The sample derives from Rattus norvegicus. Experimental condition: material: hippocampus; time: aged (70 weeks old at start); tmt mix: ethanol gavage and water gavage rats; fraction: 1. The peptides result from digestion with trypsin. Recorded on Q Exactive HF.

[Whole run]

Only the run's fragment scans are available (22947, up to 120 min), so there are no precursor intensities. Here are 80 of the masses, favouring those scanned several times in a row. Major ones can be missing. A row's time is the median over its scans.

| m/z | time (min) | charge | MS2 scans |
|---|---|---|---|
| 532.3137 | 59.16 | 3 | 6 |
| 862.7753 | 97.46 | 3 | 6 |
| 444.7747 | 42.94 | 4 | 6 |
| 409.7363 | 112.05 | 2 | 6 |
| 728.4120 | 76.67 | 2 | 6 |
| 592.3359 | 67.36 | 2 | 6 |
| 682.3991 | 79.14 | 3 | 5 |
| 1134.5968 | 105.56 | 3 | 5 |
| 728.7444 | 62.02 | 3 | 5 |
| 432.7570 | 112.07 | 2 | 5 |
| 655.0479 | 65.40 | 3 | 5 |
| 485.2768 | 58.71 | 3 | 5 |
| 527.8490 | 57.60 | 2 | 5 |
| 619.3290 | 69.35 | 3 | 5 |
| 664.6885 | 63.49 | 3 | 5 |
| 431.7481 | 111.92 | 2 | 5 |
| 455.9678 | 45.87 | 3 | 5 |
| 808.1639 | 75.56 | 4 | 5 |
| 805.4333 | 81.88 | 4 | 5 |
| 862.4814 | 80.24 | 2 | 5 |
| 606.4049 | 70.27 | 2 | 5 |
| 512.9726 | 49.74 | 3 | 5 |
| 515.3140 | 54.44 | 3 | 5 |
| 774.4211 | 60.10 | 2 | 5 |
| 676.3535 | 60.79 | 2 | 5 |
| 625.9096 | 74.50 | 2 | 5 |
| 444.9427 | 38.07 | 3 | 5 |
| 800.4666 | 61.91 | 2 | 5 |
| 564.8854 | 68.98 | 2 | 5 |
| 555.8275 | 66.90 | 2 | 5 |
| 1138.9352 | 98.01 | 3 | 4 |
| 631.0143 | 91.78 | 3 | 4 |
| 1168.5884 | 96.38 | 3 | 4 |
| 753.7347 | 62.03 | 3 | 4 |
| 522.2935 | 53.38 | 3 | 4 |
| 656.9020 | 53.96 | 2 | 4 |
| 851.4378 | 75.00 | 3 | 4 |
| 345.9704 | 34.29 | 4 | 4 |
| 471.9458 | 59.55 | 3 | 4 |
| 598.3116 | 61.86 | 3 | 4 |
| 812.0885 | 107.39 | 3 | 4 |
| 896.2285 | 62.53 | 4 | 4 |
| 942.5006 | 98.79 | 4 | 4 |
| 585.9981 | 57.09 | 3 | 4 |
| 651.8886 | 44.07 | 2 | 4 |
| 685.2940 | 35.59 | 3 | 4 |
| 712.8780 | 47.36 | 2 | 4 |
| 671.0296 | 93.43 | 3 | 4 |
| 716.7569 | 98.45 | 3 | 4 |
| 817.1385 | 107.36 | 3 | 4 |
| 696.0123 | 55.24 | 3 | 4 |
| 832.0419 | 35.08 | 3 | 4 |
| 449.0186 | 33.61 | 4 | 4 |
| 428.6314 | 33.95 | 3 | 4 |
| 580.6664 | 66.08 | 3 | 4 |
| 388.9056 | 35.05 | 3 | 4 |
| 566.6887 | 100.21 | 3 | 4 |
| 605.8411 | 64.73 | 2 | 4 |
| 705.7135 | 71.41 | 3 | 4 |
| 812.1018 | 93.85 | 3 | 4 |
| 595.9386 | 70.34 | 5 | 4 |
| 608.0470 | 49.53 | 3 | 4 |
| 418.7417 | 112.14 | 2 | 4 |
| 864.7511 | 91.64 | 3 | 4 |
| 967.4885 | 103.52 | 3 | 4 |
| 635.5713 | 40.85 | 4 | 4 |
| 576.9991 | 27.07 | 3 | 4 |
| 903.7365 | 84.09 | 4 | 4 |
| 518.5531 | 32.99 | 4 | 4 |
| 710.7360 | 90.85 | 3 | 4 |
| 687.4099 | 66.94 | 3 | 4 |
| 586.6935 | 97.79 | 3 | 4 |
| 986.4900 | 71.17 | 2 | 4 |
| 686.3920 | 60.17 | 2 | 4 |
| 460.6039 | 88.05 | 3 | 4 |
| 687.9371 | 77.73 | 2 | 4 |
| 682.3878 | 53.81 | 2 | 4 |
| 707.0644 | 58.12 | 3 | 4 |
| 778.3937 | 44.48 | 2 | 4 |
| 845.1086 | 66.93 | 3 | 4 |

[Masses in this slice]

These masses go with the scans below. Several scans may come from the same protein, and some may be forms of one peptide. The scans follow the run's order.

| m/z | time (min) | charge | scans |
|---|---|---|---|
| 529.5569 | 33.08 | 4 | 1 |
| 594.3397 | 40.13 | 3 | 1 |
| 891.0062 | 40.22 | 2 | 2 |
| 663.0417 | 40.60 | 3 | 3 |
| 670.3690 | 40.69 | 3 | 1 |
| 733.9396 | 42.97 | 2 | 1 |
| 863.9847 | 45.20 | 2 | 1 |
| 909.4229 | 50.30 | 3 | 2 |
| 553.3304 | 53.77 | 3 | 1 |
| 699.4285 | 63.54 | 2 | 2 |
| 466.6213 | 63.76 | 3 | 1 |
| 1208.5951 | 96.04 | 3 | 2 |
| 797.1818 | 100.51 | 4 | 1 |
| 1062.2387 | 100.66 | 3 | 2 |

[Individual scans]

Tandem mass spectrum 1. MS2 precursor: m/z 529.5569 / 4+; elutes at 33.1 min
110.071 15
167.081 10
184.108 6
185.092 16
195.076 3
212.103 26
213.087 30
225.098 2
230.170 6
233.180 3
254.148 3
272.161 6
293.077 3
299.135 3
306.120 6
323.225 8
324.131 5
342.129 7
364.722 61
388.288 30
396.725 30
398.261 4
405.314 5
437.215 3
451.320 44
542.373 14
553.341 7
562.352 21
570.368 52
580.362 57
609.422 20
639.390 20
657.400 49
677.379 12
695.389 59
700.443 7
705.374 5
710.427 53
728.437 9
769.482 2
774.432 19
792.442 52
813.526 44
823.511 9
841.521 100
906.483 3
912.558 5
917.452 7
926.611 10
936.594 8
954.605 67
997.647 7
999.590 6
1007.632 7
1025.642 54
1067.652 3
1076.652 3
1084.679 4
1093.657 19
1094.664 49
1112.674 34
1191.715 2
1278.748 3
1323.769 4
Explained peaks: y1 at 451.320; y2 at 580.362; y3 at 695.389; y4 at 792.442; y4++ at 396.725; y5 at 906.483; b2 at 570.368; b3 at 657.400; b4 at 728.437; b4++ at 364.722; b5 at 841.521; b6 at 954.605; b7 at 1025.642; b8 at 1112.674; b10 at 1323.769; y2-H2O at 562.352; y3-H2O at 677.379; y4-H2O at 774.432; b2-NH3 at 553.341; b3-H2O at 639.390; b4-H2O at 710.427; b5-H2O at 823.511; b6-H2O at 936.594; b7-H2O at 1007.632; b8-H2O at 1094.664; b9-H2O at 1191.715; a1 at 405.314; a2 at 542.373; a4 at 700.443; a5 at 813.526; a6 at 926.611; a7 at 997.647; a8 at 1084.679; internal SP-H2O at 167.081; internal PN-CO at 184.108; internal SP at 185.092; internal PN at 212.103; internal PD at 213.087; internal HS at 225.098; internal SAI-H2O at 254.148; internal SAI at 272.161; internal SPN at 299.135; internal PDE at 342.129; Imm-H at 110.071
Proposed sequence: K[TMTpro]HSAILASPNPDEK[TMTpro]
Confidence in the match: 99%

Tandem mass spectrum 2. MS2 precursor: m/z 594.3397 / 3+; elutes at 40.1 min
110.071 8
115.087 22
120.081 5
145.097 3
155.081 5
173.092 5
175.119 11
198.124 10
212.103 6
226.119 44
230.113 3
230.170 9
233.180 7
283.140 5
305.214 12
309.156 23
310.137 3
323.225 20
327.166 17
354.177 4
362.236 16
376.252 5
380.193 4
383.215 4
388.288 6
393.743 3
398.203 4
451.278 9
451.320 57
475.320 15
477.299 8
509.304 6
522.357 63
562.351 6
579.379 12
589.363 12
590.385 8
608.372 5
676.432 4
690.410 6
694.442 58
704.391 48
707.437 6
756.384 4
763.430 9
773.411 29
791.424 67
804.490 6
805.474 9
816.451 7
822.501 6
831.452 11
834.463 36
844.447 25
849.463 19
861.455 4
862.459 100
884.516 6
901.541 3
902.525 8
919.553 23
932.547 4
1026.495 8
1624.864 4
Explained peaks: y1 at 451.320; y2 at 522.357; y4 at 694.442; y5 at 822.501; y6 at 919.553; b1 at 362.236; b2 at 475.320; b3 at 589.363; b4 at 704.391; b5 at 791.424; b6 at 862.459; y4-H2O at 676.432; y5-H2O at 804.490; y5-NH3 at 805.474; y6-H2O at 901.541; y6-NH3 at 902.525; y6-H2O++ at 451.278; b5-H2O at 773.411; b6-H2O at 844.447; a5 at 763.430; a6 at 834.463; internal TA-CO at 145.097; internal TA-H2O at 155.081; internal TA at 173.092; internal PQ-CO at 198.124; internal QT-H2O at 212.103; internal PQ at 226.119; internal QT at 230.113; internal PQT-H2O at 309.156; internal PQT at 327.166; internal APQT at 398.203; cleaved tag at 305.214
Proposed sequence: [TMTpro]-GLNDSAPQTAAK[TMTpro]
Confidence in the match: 99%

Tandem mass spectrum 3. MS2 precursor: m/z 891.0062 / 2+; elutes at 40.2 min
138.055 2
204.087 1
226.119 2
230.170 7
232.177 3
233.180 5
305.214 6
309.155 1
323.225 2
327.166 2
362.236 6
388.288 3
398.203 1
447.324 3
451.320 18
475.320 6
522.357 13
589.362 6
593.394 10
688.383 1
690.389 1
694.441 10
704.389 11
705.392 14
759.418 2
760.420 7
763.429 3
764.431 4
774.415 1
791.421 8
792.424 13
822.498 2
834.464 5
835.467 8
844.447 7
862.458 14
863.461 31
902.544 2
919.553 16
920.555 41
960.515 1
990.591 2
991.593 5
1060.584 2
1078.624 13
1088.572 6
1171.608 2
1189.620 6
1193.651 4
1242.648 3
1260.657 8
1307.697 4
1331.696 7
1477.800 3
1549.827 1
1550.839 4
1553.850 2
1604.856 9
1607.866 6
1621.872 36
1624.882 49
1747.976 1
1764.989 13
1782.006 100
Same neutral mass as scan 2, at another charge and at about the same time. Recurring here: scan 2's b4, b5, b6, y1, y2, y4, y5 and y6.
Explained peaks: y1 at 451.320; y2 at 522.357; y3 at 593.394; y4 at 694.441; y5 at 822.498; y6 at 919.553; y7 at 990.591; b1 at 362.236; b2 at 475.320; b3 at 589.362; b4 at 704.389; b5 at 791.421; b6 at 862.458; b6-H2O at 844.447; a2 at 447.324; a5 at 763.429; a6 at 834.464; internal PQT-H2O at 309.155; internal PQT at 327.166; internal APQT at 398.203; cleaved tag at 305.214
Proposed sequence: [TMTpro]-GLNDSAPQTAAK[TMTpro]
Confidence in the match: 99%

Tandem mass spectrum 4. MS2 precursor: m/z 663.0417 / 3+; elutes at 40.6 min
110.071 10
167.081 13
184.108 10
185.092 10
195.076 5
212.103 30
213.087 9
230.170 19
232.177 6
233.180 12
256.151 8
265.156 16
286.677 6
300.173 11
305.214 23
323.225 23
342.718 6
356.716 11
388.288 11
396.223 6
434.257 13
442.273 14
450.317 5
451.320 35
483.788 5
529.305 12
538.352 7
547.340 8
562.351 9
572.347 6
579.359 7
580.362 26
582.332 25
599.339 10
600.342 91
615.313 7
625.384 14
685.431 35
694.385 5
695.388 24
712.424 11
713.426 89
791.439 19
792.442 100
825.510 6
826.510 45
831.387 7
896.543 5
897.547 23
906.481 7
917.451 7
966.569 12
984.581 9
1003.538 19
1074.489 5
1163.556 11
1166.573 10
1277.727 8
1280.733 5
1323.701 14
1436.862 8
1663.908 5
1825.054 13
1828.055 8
Against scan 1, the neutral mass is about 128.10 Da lighter. The peaks in common include scan 1's y1, y2, y3, y4 and y5. Shifted by that mass: scan 1's b2 to 442.273 (b1 here), b3 to 529.305 (b2 here), b4 to 600.342 (b3 here), b5 to 713.426 (b4 here), b6 to 826.510 (b5 here).
Explained peaks: y1 at 451.320; y2 at 580.362; y3 at 695.388; y4 at 792.442; y5 at 906.481; y6 at 1003.538; y10++ at 694.385; b1 at 442.273; b2 at 529.305; b2++ at 265.156; b3 at 600.342; b4 at 713.426; b5 at 826.510; b6 at 897.547; b7 at 984.581; y2-H2O at 562.351; b2-H2O++ at 256.151; b3-H2O at 582.332; b7-H2O at 966.569; b7-H2O++ at 483.788; a3 at 572.347; a4 at 685.431; internal SP-H2O at 167.081; internal PN-CO at 184.108; internal SP at 185.092; internal PN at 212.103; internal PD at 213.087; Imm-H at 110.071; cleaved tag at 305.214
Proposed sequence: [TMTpro]-HSAILASPNPDEK[TMTpro]
Confidence in the match: 99%

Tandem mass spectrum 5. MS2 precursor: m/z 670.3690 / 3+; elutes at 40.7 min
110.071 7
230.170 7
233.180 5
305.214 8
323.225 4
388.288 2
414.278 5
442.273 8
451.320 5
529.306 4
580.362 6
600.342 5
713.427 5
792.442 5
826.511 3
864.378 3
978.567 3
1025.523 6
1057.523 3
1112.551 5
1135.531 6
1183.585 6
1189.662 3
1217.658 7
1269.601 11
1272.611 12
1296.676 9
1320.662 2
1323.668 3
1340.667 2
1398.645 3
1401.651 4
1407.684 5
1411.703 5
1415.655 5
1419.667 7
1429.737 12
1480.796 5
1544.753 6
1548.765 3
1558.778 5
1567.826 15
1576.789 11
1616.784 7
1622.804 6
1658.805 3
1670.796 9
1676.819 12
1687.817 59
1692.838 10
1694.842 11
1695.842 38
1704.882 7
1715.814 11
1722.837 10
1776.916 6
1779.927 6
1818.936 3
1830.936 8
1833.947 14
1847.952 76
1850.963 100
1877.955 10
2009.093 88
Explained peaks: none
Proposed sequence: not identified

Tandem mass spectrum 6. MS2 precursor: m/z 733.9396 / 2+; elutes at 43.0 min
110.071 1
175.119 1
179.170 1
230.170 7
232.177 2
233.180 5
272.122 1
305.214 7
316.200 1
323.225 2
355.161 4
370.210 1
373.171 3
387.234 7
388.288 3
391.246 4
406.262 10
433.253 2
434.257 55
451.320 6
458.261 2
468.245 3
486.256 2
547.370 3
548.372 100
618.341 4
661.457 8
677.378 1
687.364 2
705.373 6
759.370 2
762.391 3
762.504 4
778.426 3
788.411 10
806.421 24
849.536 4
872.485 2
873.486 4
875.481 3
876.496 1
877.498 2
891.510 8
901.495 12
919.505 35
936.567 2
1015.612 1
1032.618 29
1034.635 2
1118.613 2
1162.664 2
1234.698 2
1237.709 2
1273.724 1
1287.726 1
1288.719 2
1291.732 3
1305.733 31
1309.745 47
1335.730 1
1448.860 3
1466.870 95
Explained peaks: y1 at 451.320; y2 at 548.372; y3 at 661.457; y4 at 762.504; y5 at 849.536; y6 at 936.567; b1 at 434.257; b3 at 618.341; b4 at 705.373; b5 at 806.421; b6 at 919.505; y7-H2O at 1015.612; b4-H2O at 687.364; b5-H2O at 788.411; b6-H2O at 901.495; a1 at 406.262; a4 at 677.378; a5 at 778.426; a6 at 891.510; precursor at 1466.870; internal PSS at 272.122; internal PSST at 373.171; internal PSSTI at 486.256; cleaved tag at 305.214
Proposed sequence: [TMTpro]-EPSSTIPK[TMTpro]
Confidence in the match: 99%

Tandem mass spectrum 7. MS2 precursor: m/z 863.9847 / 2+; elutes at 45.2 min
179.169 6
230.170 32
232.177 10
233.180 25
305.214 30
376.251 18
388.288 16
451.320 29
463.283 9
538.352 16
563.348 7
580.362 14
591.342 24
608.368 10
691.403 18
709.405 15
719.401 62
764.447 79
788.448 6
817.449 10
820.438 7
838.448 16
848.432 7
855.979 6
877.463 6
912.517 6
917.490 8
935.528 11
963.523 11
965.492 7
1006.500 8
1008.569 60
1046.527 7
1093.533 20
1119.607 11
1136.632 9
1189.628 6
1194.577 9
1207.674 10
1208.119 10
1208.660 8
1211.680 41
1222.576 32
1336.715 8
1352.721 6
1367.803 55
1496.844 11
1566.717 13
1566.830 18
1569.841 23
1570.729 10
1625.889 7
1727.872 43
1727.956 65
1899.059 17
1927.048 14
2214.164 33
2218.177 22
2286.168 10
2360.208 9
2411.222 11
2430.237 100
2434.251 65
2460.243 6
Explained peaks: y1 at 451.320; y2 at 538.352; y4 at 764.447; y6 at 1008.569; y7 at 1136.632; b1 at 376.251; b2 at 463.283; b3 at 591.342; b4 at 719.401; b6 at 963.523; y7-NH3 at 1119.607; a3 at 563.348; a4 at 691.403; a6 at 935.528; cleaved tag at 305.214
Proposed sequence: [TMTpro]-ASQQPFPESK[TMTpro]
Confidence in the match: 99%

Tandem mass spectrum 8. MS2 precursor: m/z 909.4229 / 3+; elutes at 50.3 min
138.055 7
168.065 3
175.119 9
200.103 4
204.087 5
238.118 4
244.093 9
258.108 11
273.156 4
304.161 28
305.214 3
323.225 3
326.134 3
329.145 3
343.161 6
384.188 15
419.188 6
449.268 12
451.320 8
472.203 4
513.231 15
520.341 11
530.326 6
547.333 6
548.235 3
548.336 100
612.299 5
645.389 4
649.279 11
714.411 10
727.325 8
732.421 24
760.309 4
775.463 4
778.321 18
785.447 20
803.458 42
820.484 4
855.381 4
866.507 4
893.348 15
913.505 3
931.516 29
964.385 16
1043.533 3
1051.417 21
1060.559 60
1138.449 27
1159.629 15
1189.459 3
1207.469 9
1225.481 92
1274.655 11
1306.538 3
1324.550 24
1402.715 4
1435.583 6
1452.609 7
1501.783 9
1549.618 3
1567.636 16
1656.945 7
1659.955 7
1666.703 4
Explained peaks: y1 at 175.119; y2 at 304.161; y3 at 419.188; y4 at 548.235; y5 at 649.279; y6 at 778.321; y7 at 893.348; y8 at 964.385; y9 at 1051.417; y10 at 1138.449; y11 at 1225.481; y12 at 1324.550; y13 at 1452.609; y14 at 1567.636; y15 at 1666.703; b2 at 449.268; b3 at 548.336; b4 at 645.389; b5 at 732.421; b6 at 803.458; b7 at 931.516; b8 at 1060.559; b9 at 1159.629; b10 at 1274.655; b11 at 1402.715; b12 at 1501.783; y6-H2O at 760.309; y11-H2O at 1207.469; y12-H2O at 1306.538; y13-NH3 at 1435.583; y14-H2O at 1549.618; b3-H2O at 530.326; b5-H2O at 714.411; b6-H2O at 785.447; b7-H2O at 913.505; b8-NH3 at 1043.533; a3 at 520.341; a6 at 775.463; internal AQ at 200.103; internal DQ at 244.093; internal QE at 258.108; internal AQE at 329.145; internal VDQ at 343.161; internal PSAQ at 384.188; internal QEVD at 472.203; internal PSAQE at 513.231; internal PSAQEV at 612.299; cleaved tag at 305.214
Proposed sequence: [TMTpro]-GSVPSAQEVDQVSSSADETEDER
Confidence in the match: 99%

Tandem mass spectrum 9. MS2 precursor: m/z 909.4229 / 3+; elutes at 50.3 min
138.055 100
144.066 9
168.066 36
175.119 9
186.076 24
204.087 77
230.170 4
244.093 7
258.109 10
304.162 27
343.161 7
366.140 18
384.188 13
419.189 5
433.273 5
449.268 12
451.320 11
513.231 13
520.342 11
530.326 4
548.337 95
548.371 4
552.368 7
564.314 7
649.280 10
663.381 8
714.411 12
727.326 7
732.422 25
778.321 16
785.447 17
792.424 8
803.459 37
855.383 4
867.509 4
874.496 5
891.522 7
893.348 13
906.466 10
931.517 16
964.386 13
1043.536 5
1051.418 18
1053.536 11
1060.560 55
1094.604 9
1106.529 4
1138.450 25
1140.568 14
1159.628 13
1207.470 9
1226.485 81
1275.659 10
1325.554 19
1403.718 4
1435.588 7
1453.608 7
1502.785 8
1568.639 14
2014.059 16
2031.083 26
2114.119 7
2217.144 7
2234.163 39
The same precursor as scan 8 and at about the same time. The peaks in common include that scan's y2, y3, y5, y6, y7, y8, y9 and y10.
Explained peaks: y1 at 175.119; y2 at 304.162; y3 at 419.189; y5 at 649.280; y6 at 778.321; y7 at 893.348; y8 at 964.386; y9 at 1051.418; y10 at 1138.450; b2 at 449.268; b3 at 548.337; b5 at 732.422; b6 at 803.459; b7 at 931.517; b8 at 1060.560; b9 at 1159.628; y11-H2O at 1207.470; y13-NH3 at 1435.588; b3-H2O at 530.326; b5-H2O at 714.411; b6-H2O at 785.447; b8-NH3 at 1043.536; a3 at 520.342; internal VDQ at 343.161; internal PSAQ at 384.188; internal PSAQE at 513.231
Proposed sequence: [TMTpro]-GSVPSAQEVDQVSSSADETEDER
Confidence in the match: 99%

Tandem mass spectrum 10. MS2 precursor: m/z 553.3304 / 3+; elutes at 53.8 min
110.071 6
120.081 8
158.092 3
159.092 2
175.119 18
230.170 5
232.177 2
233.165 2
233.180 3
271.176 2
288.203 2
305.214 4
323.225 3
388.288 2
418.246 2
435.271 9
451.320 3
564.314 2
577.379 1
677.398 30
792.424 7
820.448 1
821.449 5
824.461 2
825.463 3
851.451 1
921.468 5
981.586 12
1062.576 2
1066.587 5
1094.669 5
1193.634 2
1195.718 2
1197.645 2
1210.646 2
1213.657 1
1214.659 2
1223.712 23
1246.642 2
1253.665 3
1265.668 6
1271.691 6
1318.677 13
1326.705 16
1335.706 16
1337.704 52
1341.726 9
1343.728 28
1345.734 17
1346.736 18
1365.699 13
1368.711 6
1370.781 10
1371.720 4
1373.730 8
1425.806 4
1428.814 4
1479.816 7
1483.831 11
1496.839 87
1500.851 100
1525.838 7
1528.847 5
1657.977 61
Explained peaks: y1 at 175.119; y2 at 288.203; y3 at 435.271; y4 at 564.314; y5 at 677.398; y6 at 792.424; y7 at 921.468; b3 at 981.586; b4 at 1094.669; b5 at 1223.712; b6 at 1370.781; y1-NH3 at 158.092; y2-NH3 at 271.176; y3-NH3 at 418.246; a5 at 1195.718; precursor at 1657.977; Imm-F at 120.081; cleaved tag at 305.214
Proposed sequence: [TMTpro]-K[TMTpro]EDIEFIR
Confidence in the match: 99%

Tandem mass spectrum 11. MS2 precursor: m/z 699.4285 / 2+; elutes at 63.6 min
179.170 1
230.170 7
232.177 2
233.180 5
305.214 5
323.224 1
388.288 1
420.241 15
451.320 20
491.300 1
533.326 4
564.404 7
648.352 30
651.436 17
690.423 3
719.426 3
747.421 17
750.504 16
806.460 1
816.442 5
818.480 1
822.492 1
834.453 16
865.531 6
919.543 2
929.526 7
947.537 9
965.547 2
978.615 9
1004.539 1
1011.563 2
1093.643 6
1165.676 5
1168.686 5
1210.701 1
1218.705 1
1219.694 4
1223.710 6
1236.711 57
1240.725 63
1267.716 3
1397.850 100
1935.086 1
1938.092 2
Explained peaks: y1 at 451.320; y2 at 564.404; y3 at 651.436; y4 at 750.504; y5 at 865.531; y6 at 978.615; b1 at 420.241; b2 at 533.326; b3 at 648.352; b4 at 747.421; b5 at 834.453; b6 at 947.537; b5-H2O at 816.442; b6-H2O at 929.526; a4 at 719.426; a5 at 806.460; a6 at 919.543; precursor-H2O++ at 690.423; precursor at 1397.850; cleaved tag at 305.214
Proposed sequence: [TMTpro]-DLDVSIK[TMTpro]
Confidence in the match: 99%

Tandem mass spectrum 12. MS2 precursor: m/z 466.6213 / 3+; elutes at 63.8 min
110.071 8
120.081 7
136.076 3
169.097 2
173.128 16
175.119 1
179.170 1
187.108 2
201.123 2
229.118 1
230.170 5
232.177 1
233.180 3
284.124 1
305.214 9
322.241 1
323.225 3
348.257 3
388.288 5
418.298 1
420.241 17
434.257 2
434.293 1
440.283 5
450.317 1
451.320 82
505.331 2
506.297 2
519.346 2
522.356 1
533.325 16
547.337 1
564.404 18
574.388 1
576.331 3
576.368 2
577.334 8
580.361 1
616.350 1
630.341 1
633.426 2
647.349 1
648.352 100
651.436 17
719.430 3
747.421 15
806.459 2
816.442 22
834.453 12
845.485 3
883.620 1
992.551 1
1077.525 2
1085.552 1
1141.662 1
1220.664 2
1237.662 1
Same neutral mass as scan 11, at another charge and at about the same time. Recurring here: scan 11's b1, b2, b3, b4, b5, y1, y2 and y3.
Explained peaks: y1 at 451.320; y2 at 564.404; y3 at 651.436; b1 at 420.241; b2 at 533.325; b3 at 648.352; b4 at 747.421; b5 at 834.453; y1-NH3 at 434.293; y3-H2O at 633.426; b3-H2O at 630.341; b5-H2O at 816.442; a2 at 505.331; a4 at 719.430; a5 at 806.459; internal VS-H2O at 169.097; internal SI-CO at 173.128; internal VS at 187.108; internal SI at 201.123; internal LD at 229.118; cleaved tag at 305.214
Proposed sequence: [TMTpro]-DLDVSIK[TMTpro]
Confidence in the match: 99%

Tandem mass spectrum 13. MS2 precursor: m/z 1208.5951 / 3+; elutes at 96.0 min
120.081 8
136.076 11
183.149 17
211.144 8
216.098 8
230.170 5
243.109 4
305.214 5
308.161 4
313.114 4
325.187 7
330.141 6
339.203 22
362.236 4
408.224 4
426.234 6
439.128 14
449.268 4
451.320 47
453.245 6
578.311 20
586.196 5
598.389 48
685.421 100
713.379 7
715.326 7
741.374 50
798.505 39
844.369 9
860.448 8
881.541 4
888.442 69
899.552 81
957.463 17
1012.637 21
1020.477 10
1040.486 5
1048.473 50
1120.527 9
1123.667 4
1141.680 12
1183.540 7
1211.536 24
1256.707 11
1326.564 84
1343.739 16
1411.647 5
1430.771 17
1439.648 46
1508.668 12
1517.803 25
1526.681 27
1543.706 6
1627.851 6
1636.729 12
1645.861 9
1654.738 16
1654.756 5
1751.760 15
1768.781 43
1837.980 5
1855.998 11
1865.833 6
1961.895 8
Explained peaks: y1 at 451.320; y2 at 598.389; y3 at 685.421; y4 at 798.505; y5 at 899.552; y6 at 1012.637; y7 at 1141.680; y8 at 1256.707; y9 at 1343.739; y10 at 1430.771; y11 at 1517.803; y12 at 1645.861; y14 at 1855.998; b1 at 362.236; b2 at 449.268; b3 at 578.311; b4 at 741.374; b5 at 888.442; b6 at 1048.473; b7 at 1211.536; b8 at 1326.564; b9 at 1439.648; b10 at 1526.681; b11 at 1654.738; b12 at 1768.781; b13 at 1865.833; y5-H2O at 881.541; y7-H2O at 1123.667; y12-H2O at 1627.851; y14-H2O at 1837.980; b10-H2O at 1508.668; b11-H2O at 1636.729; b12-NH3 at 1751.760; b14-NH3 at 1961.895; a4 at 713.379; a5 at 860.448; a6 at 1020.477; a7 at 1183.540; a9 at 1411.647; internal PI-CO at 183.149; internal PI at 211.144; internal SQ at 216.098; internal QN at 243.109; internal NPI at 325.187; internal SQN at 330.141; internal PIQ at 339.203; internal PIQS at 426.234; internal C[Carbamidomethyl]YD at 439.128; internal QNPI at 453.245; internal FC[Carbamidomethyl]YD at 586.196; Imm-F at 120.081; Imm-Y at 136.076; cleaved tag at 305.214
Proposed sequence: [TMTpro]-GSEYFC[Carbamidomethyl]YDLSQNPIQSSSDEITLSFK[TMTpro]
Confidence in the match: 99%

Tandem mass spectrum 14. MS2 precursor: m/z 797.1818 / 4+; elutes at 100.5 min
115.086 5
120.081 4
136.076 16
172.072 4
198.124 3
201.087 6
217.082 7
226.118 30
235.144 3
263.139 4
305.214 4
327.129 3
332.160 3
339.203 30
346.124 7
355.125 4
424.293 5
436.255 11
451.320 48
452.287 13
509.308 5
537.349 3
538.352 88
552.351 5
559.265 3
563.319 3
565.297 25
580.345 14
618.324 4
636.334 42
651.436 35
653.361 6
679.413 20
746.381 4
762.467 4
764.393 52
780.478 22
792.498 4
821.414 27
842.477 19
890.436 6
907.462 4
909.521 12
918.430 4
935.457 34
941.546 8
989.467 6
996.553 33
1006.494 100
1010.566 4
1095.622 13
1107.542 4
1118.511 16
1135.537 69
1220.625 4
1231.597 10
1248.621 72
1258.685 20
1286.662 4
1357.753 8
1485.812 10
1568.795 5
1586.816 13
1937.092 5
Explained peaks: y1 at 451.320; y2 at 538.352; y3 at 651.436; y4 at 780.478; y5 at 909.521; y6 at 996.553; y7 at 1095.622; y8 at 1258.685; y9 at 1357.753; y11 at 1485.812; y15 at 1937.092; b1 at 436.255; b2 at 565.297; b3 at 636.334; b4 at 764.393; b5 at 821.414; b6 at 935.457; b7 at 1006.494; b8 at 1135.537; b9 at 1248.621; b12 at 1586.816; y4-H2O at 762.467; b3-H2O at 618.324; b4-H2O at 746.381; b6-NH3 at 918.430; b7-NH3 at 989.467; b8-NH3 at 1118.511; b9-NH3 at 1231.597; b12-H2O at 1568.795; a6 at 907.462; a8 at 1107.542; a9 at 1220.625; internal GN at 172.072; internal PQ-CO at 198.124; internal EA at 201.087; internal SE at 217.082; internal PQ at 226.118; internal VY-CO at 235.144; internal VY at 263.139; internal LPQ at 339.203; internal SEE at 346.124; internal LPQL at 452.287; internal PQLLG at 509.308; internal PQLLGA at 580.345; Imm-Y at 136.076; cleaved tag at 305.214
Proposed sequence: [TMTpro]-MEAQGNAELPQLLGAVYVSEELSK[TMTpro] isolated at M+1
Confidence in the match: 99%

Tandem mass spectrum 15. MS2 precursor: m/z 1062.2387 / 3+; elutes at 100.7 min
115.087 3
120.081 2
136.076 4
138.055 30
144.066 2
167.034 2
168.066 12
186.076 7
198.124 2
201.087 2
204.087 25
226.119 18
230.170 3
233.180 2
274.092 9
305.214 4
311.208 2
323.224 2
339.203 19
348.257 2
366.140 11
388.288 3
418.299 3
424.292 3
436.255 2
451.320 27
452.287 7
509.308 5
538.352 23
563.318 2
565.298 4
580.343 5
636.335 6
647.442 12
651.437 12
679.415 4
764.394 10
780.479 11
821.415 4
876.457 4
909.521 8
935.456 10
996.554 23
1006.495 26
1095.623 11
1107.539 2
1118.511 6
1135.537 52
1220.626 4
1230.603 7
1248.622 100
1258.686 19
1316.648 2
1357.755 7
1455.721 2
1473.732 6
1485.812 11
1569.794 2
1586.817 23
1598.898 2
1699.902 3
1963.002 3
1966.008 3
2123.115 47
Explained peaks: y1 at 451.320; y2 at 538.352; y3 at 651.437; y4 at 780.479; y5 at 909.521; y6 at 996.554; y7 at 1095.623; y8 at 1258.686; y9 at 1357.755; y11 at 1485.812; y12 at 1598.898; b1 at 436.255; b2 at 565.298; b3 at 636.335; b4 at 764.394; b5 at 821.415; b6 at 935.456; b7 at 1006.495; b8 at 1135.537; b9 at 1248.622; b11 at 1473.732; b12 at 1586.817; b13 at 1699.902; b8-NH3 at 1118.511; b9-H2O at 1230.603; b11-H2O at 1455.721; b12-NH3 at 1569.794; a8 at 1107.539; a9 at 1220.626; internal PQ-CO at 198.124; internal EA at 201.087; internal PQ at 226.119; internal LPQ at 339.203; internal LPQL at 452.287; internal PQLLG at 509.308; internal PQLLGA at 580.343; Imm-Y at 136.076; cleaved tag at 305.214
Proposed sequence: [TMTpro]-MEAQGNAELPQLLGAVYVSEELSK[TMTpro]
Confidence in the match: 99%

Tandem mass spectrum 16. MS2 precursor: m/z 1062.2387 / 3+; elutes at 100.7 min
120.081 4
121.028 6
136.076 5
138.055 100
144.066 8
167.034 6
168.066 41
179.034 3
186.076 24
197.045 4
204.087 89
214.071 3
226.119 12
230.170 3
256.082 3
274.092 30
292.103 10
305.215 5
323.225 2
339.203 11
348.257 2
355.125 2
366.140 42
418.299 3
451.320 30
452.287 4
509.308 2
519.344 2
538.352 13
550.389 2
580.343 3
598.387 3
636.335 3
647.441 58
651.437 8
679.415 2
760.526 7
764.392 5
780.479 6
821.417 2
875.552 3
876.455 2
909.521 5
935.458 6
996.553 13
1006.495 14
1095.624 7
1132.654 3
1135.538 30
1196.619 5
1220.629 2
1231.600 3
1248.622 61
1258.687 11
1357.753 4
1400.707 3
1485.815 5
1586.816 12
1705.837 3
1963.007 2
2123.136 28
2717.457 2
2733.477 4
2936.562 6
Same precursor as scan 15 and at about the same time. Shared peaks include scan 15's y3, y4, y5, y6, y7, y8, y9 and y11.
Explained peaks: y1 at 451.320; y2 at 538.352; y3 at 651.437; y4 at 780.479; y5 at 909.521; y6 at 996.553; y7 at 1095.624; y8 at 1258.687; y9 at 1357.753; y11 at 1485.815; b3 at 636.335; b4 at 764.392; b5 at 821.417; b6 at 935.458; b7 at 1006.495; b8 at 1135.538; b9 at 1248.622; b12 at 1586.816; b9-NH3 at 1231.600; a9 at 1220.629; internal LPQ at 339.203; internal LPQL at 452.287; internal PQLLG at 509.308; internal PQLLGA at 580.343; Imm-Y at 136.076; cleaved tag at 305.215
Proposed sequence: [TMTpro]-MEAQGNAELPQLLGAVYVSEELSK[TMTpro]
Confidence in the match: 99%

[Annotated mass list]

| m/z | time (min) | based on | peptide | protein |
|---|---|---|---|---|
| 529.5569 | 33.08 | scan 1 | K[TMTpro]HSAILASPNPDEK[TMTpro] | Stx1a |
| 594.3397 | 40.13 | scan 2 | [TMTpro]-GLNDSAPQTAAK[TMTpro] | Btbd8 |
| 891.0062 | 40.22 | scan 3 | [TMTpro]-GLNDSAPQTAAK[TMTpro] | Btbd8 |
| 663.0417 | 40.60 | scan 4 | [TMTpro]-HSAILASPNPDEK[TMTpro] | Stx1a |
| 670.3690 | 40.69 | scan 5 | unlabelled | - |
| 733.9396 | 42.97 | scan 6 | [TMTpro]-EPSSTIPK[TMTpro] | Btbd8 |
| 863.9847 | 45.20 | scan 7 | [TMTpro]-ASQQPFPESK[TMTpro] | Btbd8 |
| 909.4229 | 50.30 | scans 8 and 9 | [TMTpro]-GSVPSAQEVDQVSSSADETEDER | Btbd8 |
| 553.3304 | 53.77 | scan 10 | [TMTpro]-K[TMTpro]EDIEFIR | Dars2 |
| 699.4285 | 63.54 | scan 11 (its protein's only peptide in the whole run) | [TMTpro]-DLDVSIK[TMTpro] | Ap1g1 (rests on one peptide) |
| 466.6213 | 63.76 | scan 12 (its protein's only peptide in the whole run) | [TMTpro]-DLDVSIK[TMTpro] | Ap1g1 (rests on one peptide) |
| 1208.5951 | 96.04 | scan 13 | [TMTpro]-GSEYFC[Carbamidomethyl]YDLSQNPIQSSSDEITLSFK[TMTpro] | Nrxn1 |
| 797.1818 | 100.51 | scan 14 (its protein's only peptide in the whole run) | [TMTpro]-MEAQGNAELPQLLGAVYVSEELSK[TMTpro] isolated at M+1 | Akap12 (rests on one peptide) |
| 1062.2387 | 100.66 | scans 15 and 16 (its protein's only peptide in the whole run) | [TMTpro]-MEAQGNAELPQLLGAVYVSEELSK[TMTpro] | Akap12 (rests on one peptide) |

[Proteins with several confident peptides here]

- Scans 1 and 4: 2 peptides of Syntaxin-1A (Stx1a, P32851). These scans cover residues 57-70 of its 288 residues.
- Scans 2, 3, 6, 7, 8 and 9: 4 peptides of BTB/POZ domain-containing protein 8 (Btbd8, D4A0X3). These scans cover residues 809-820, 1324-1346, 1501-1510 and 1548-1555 of its 1749 residues.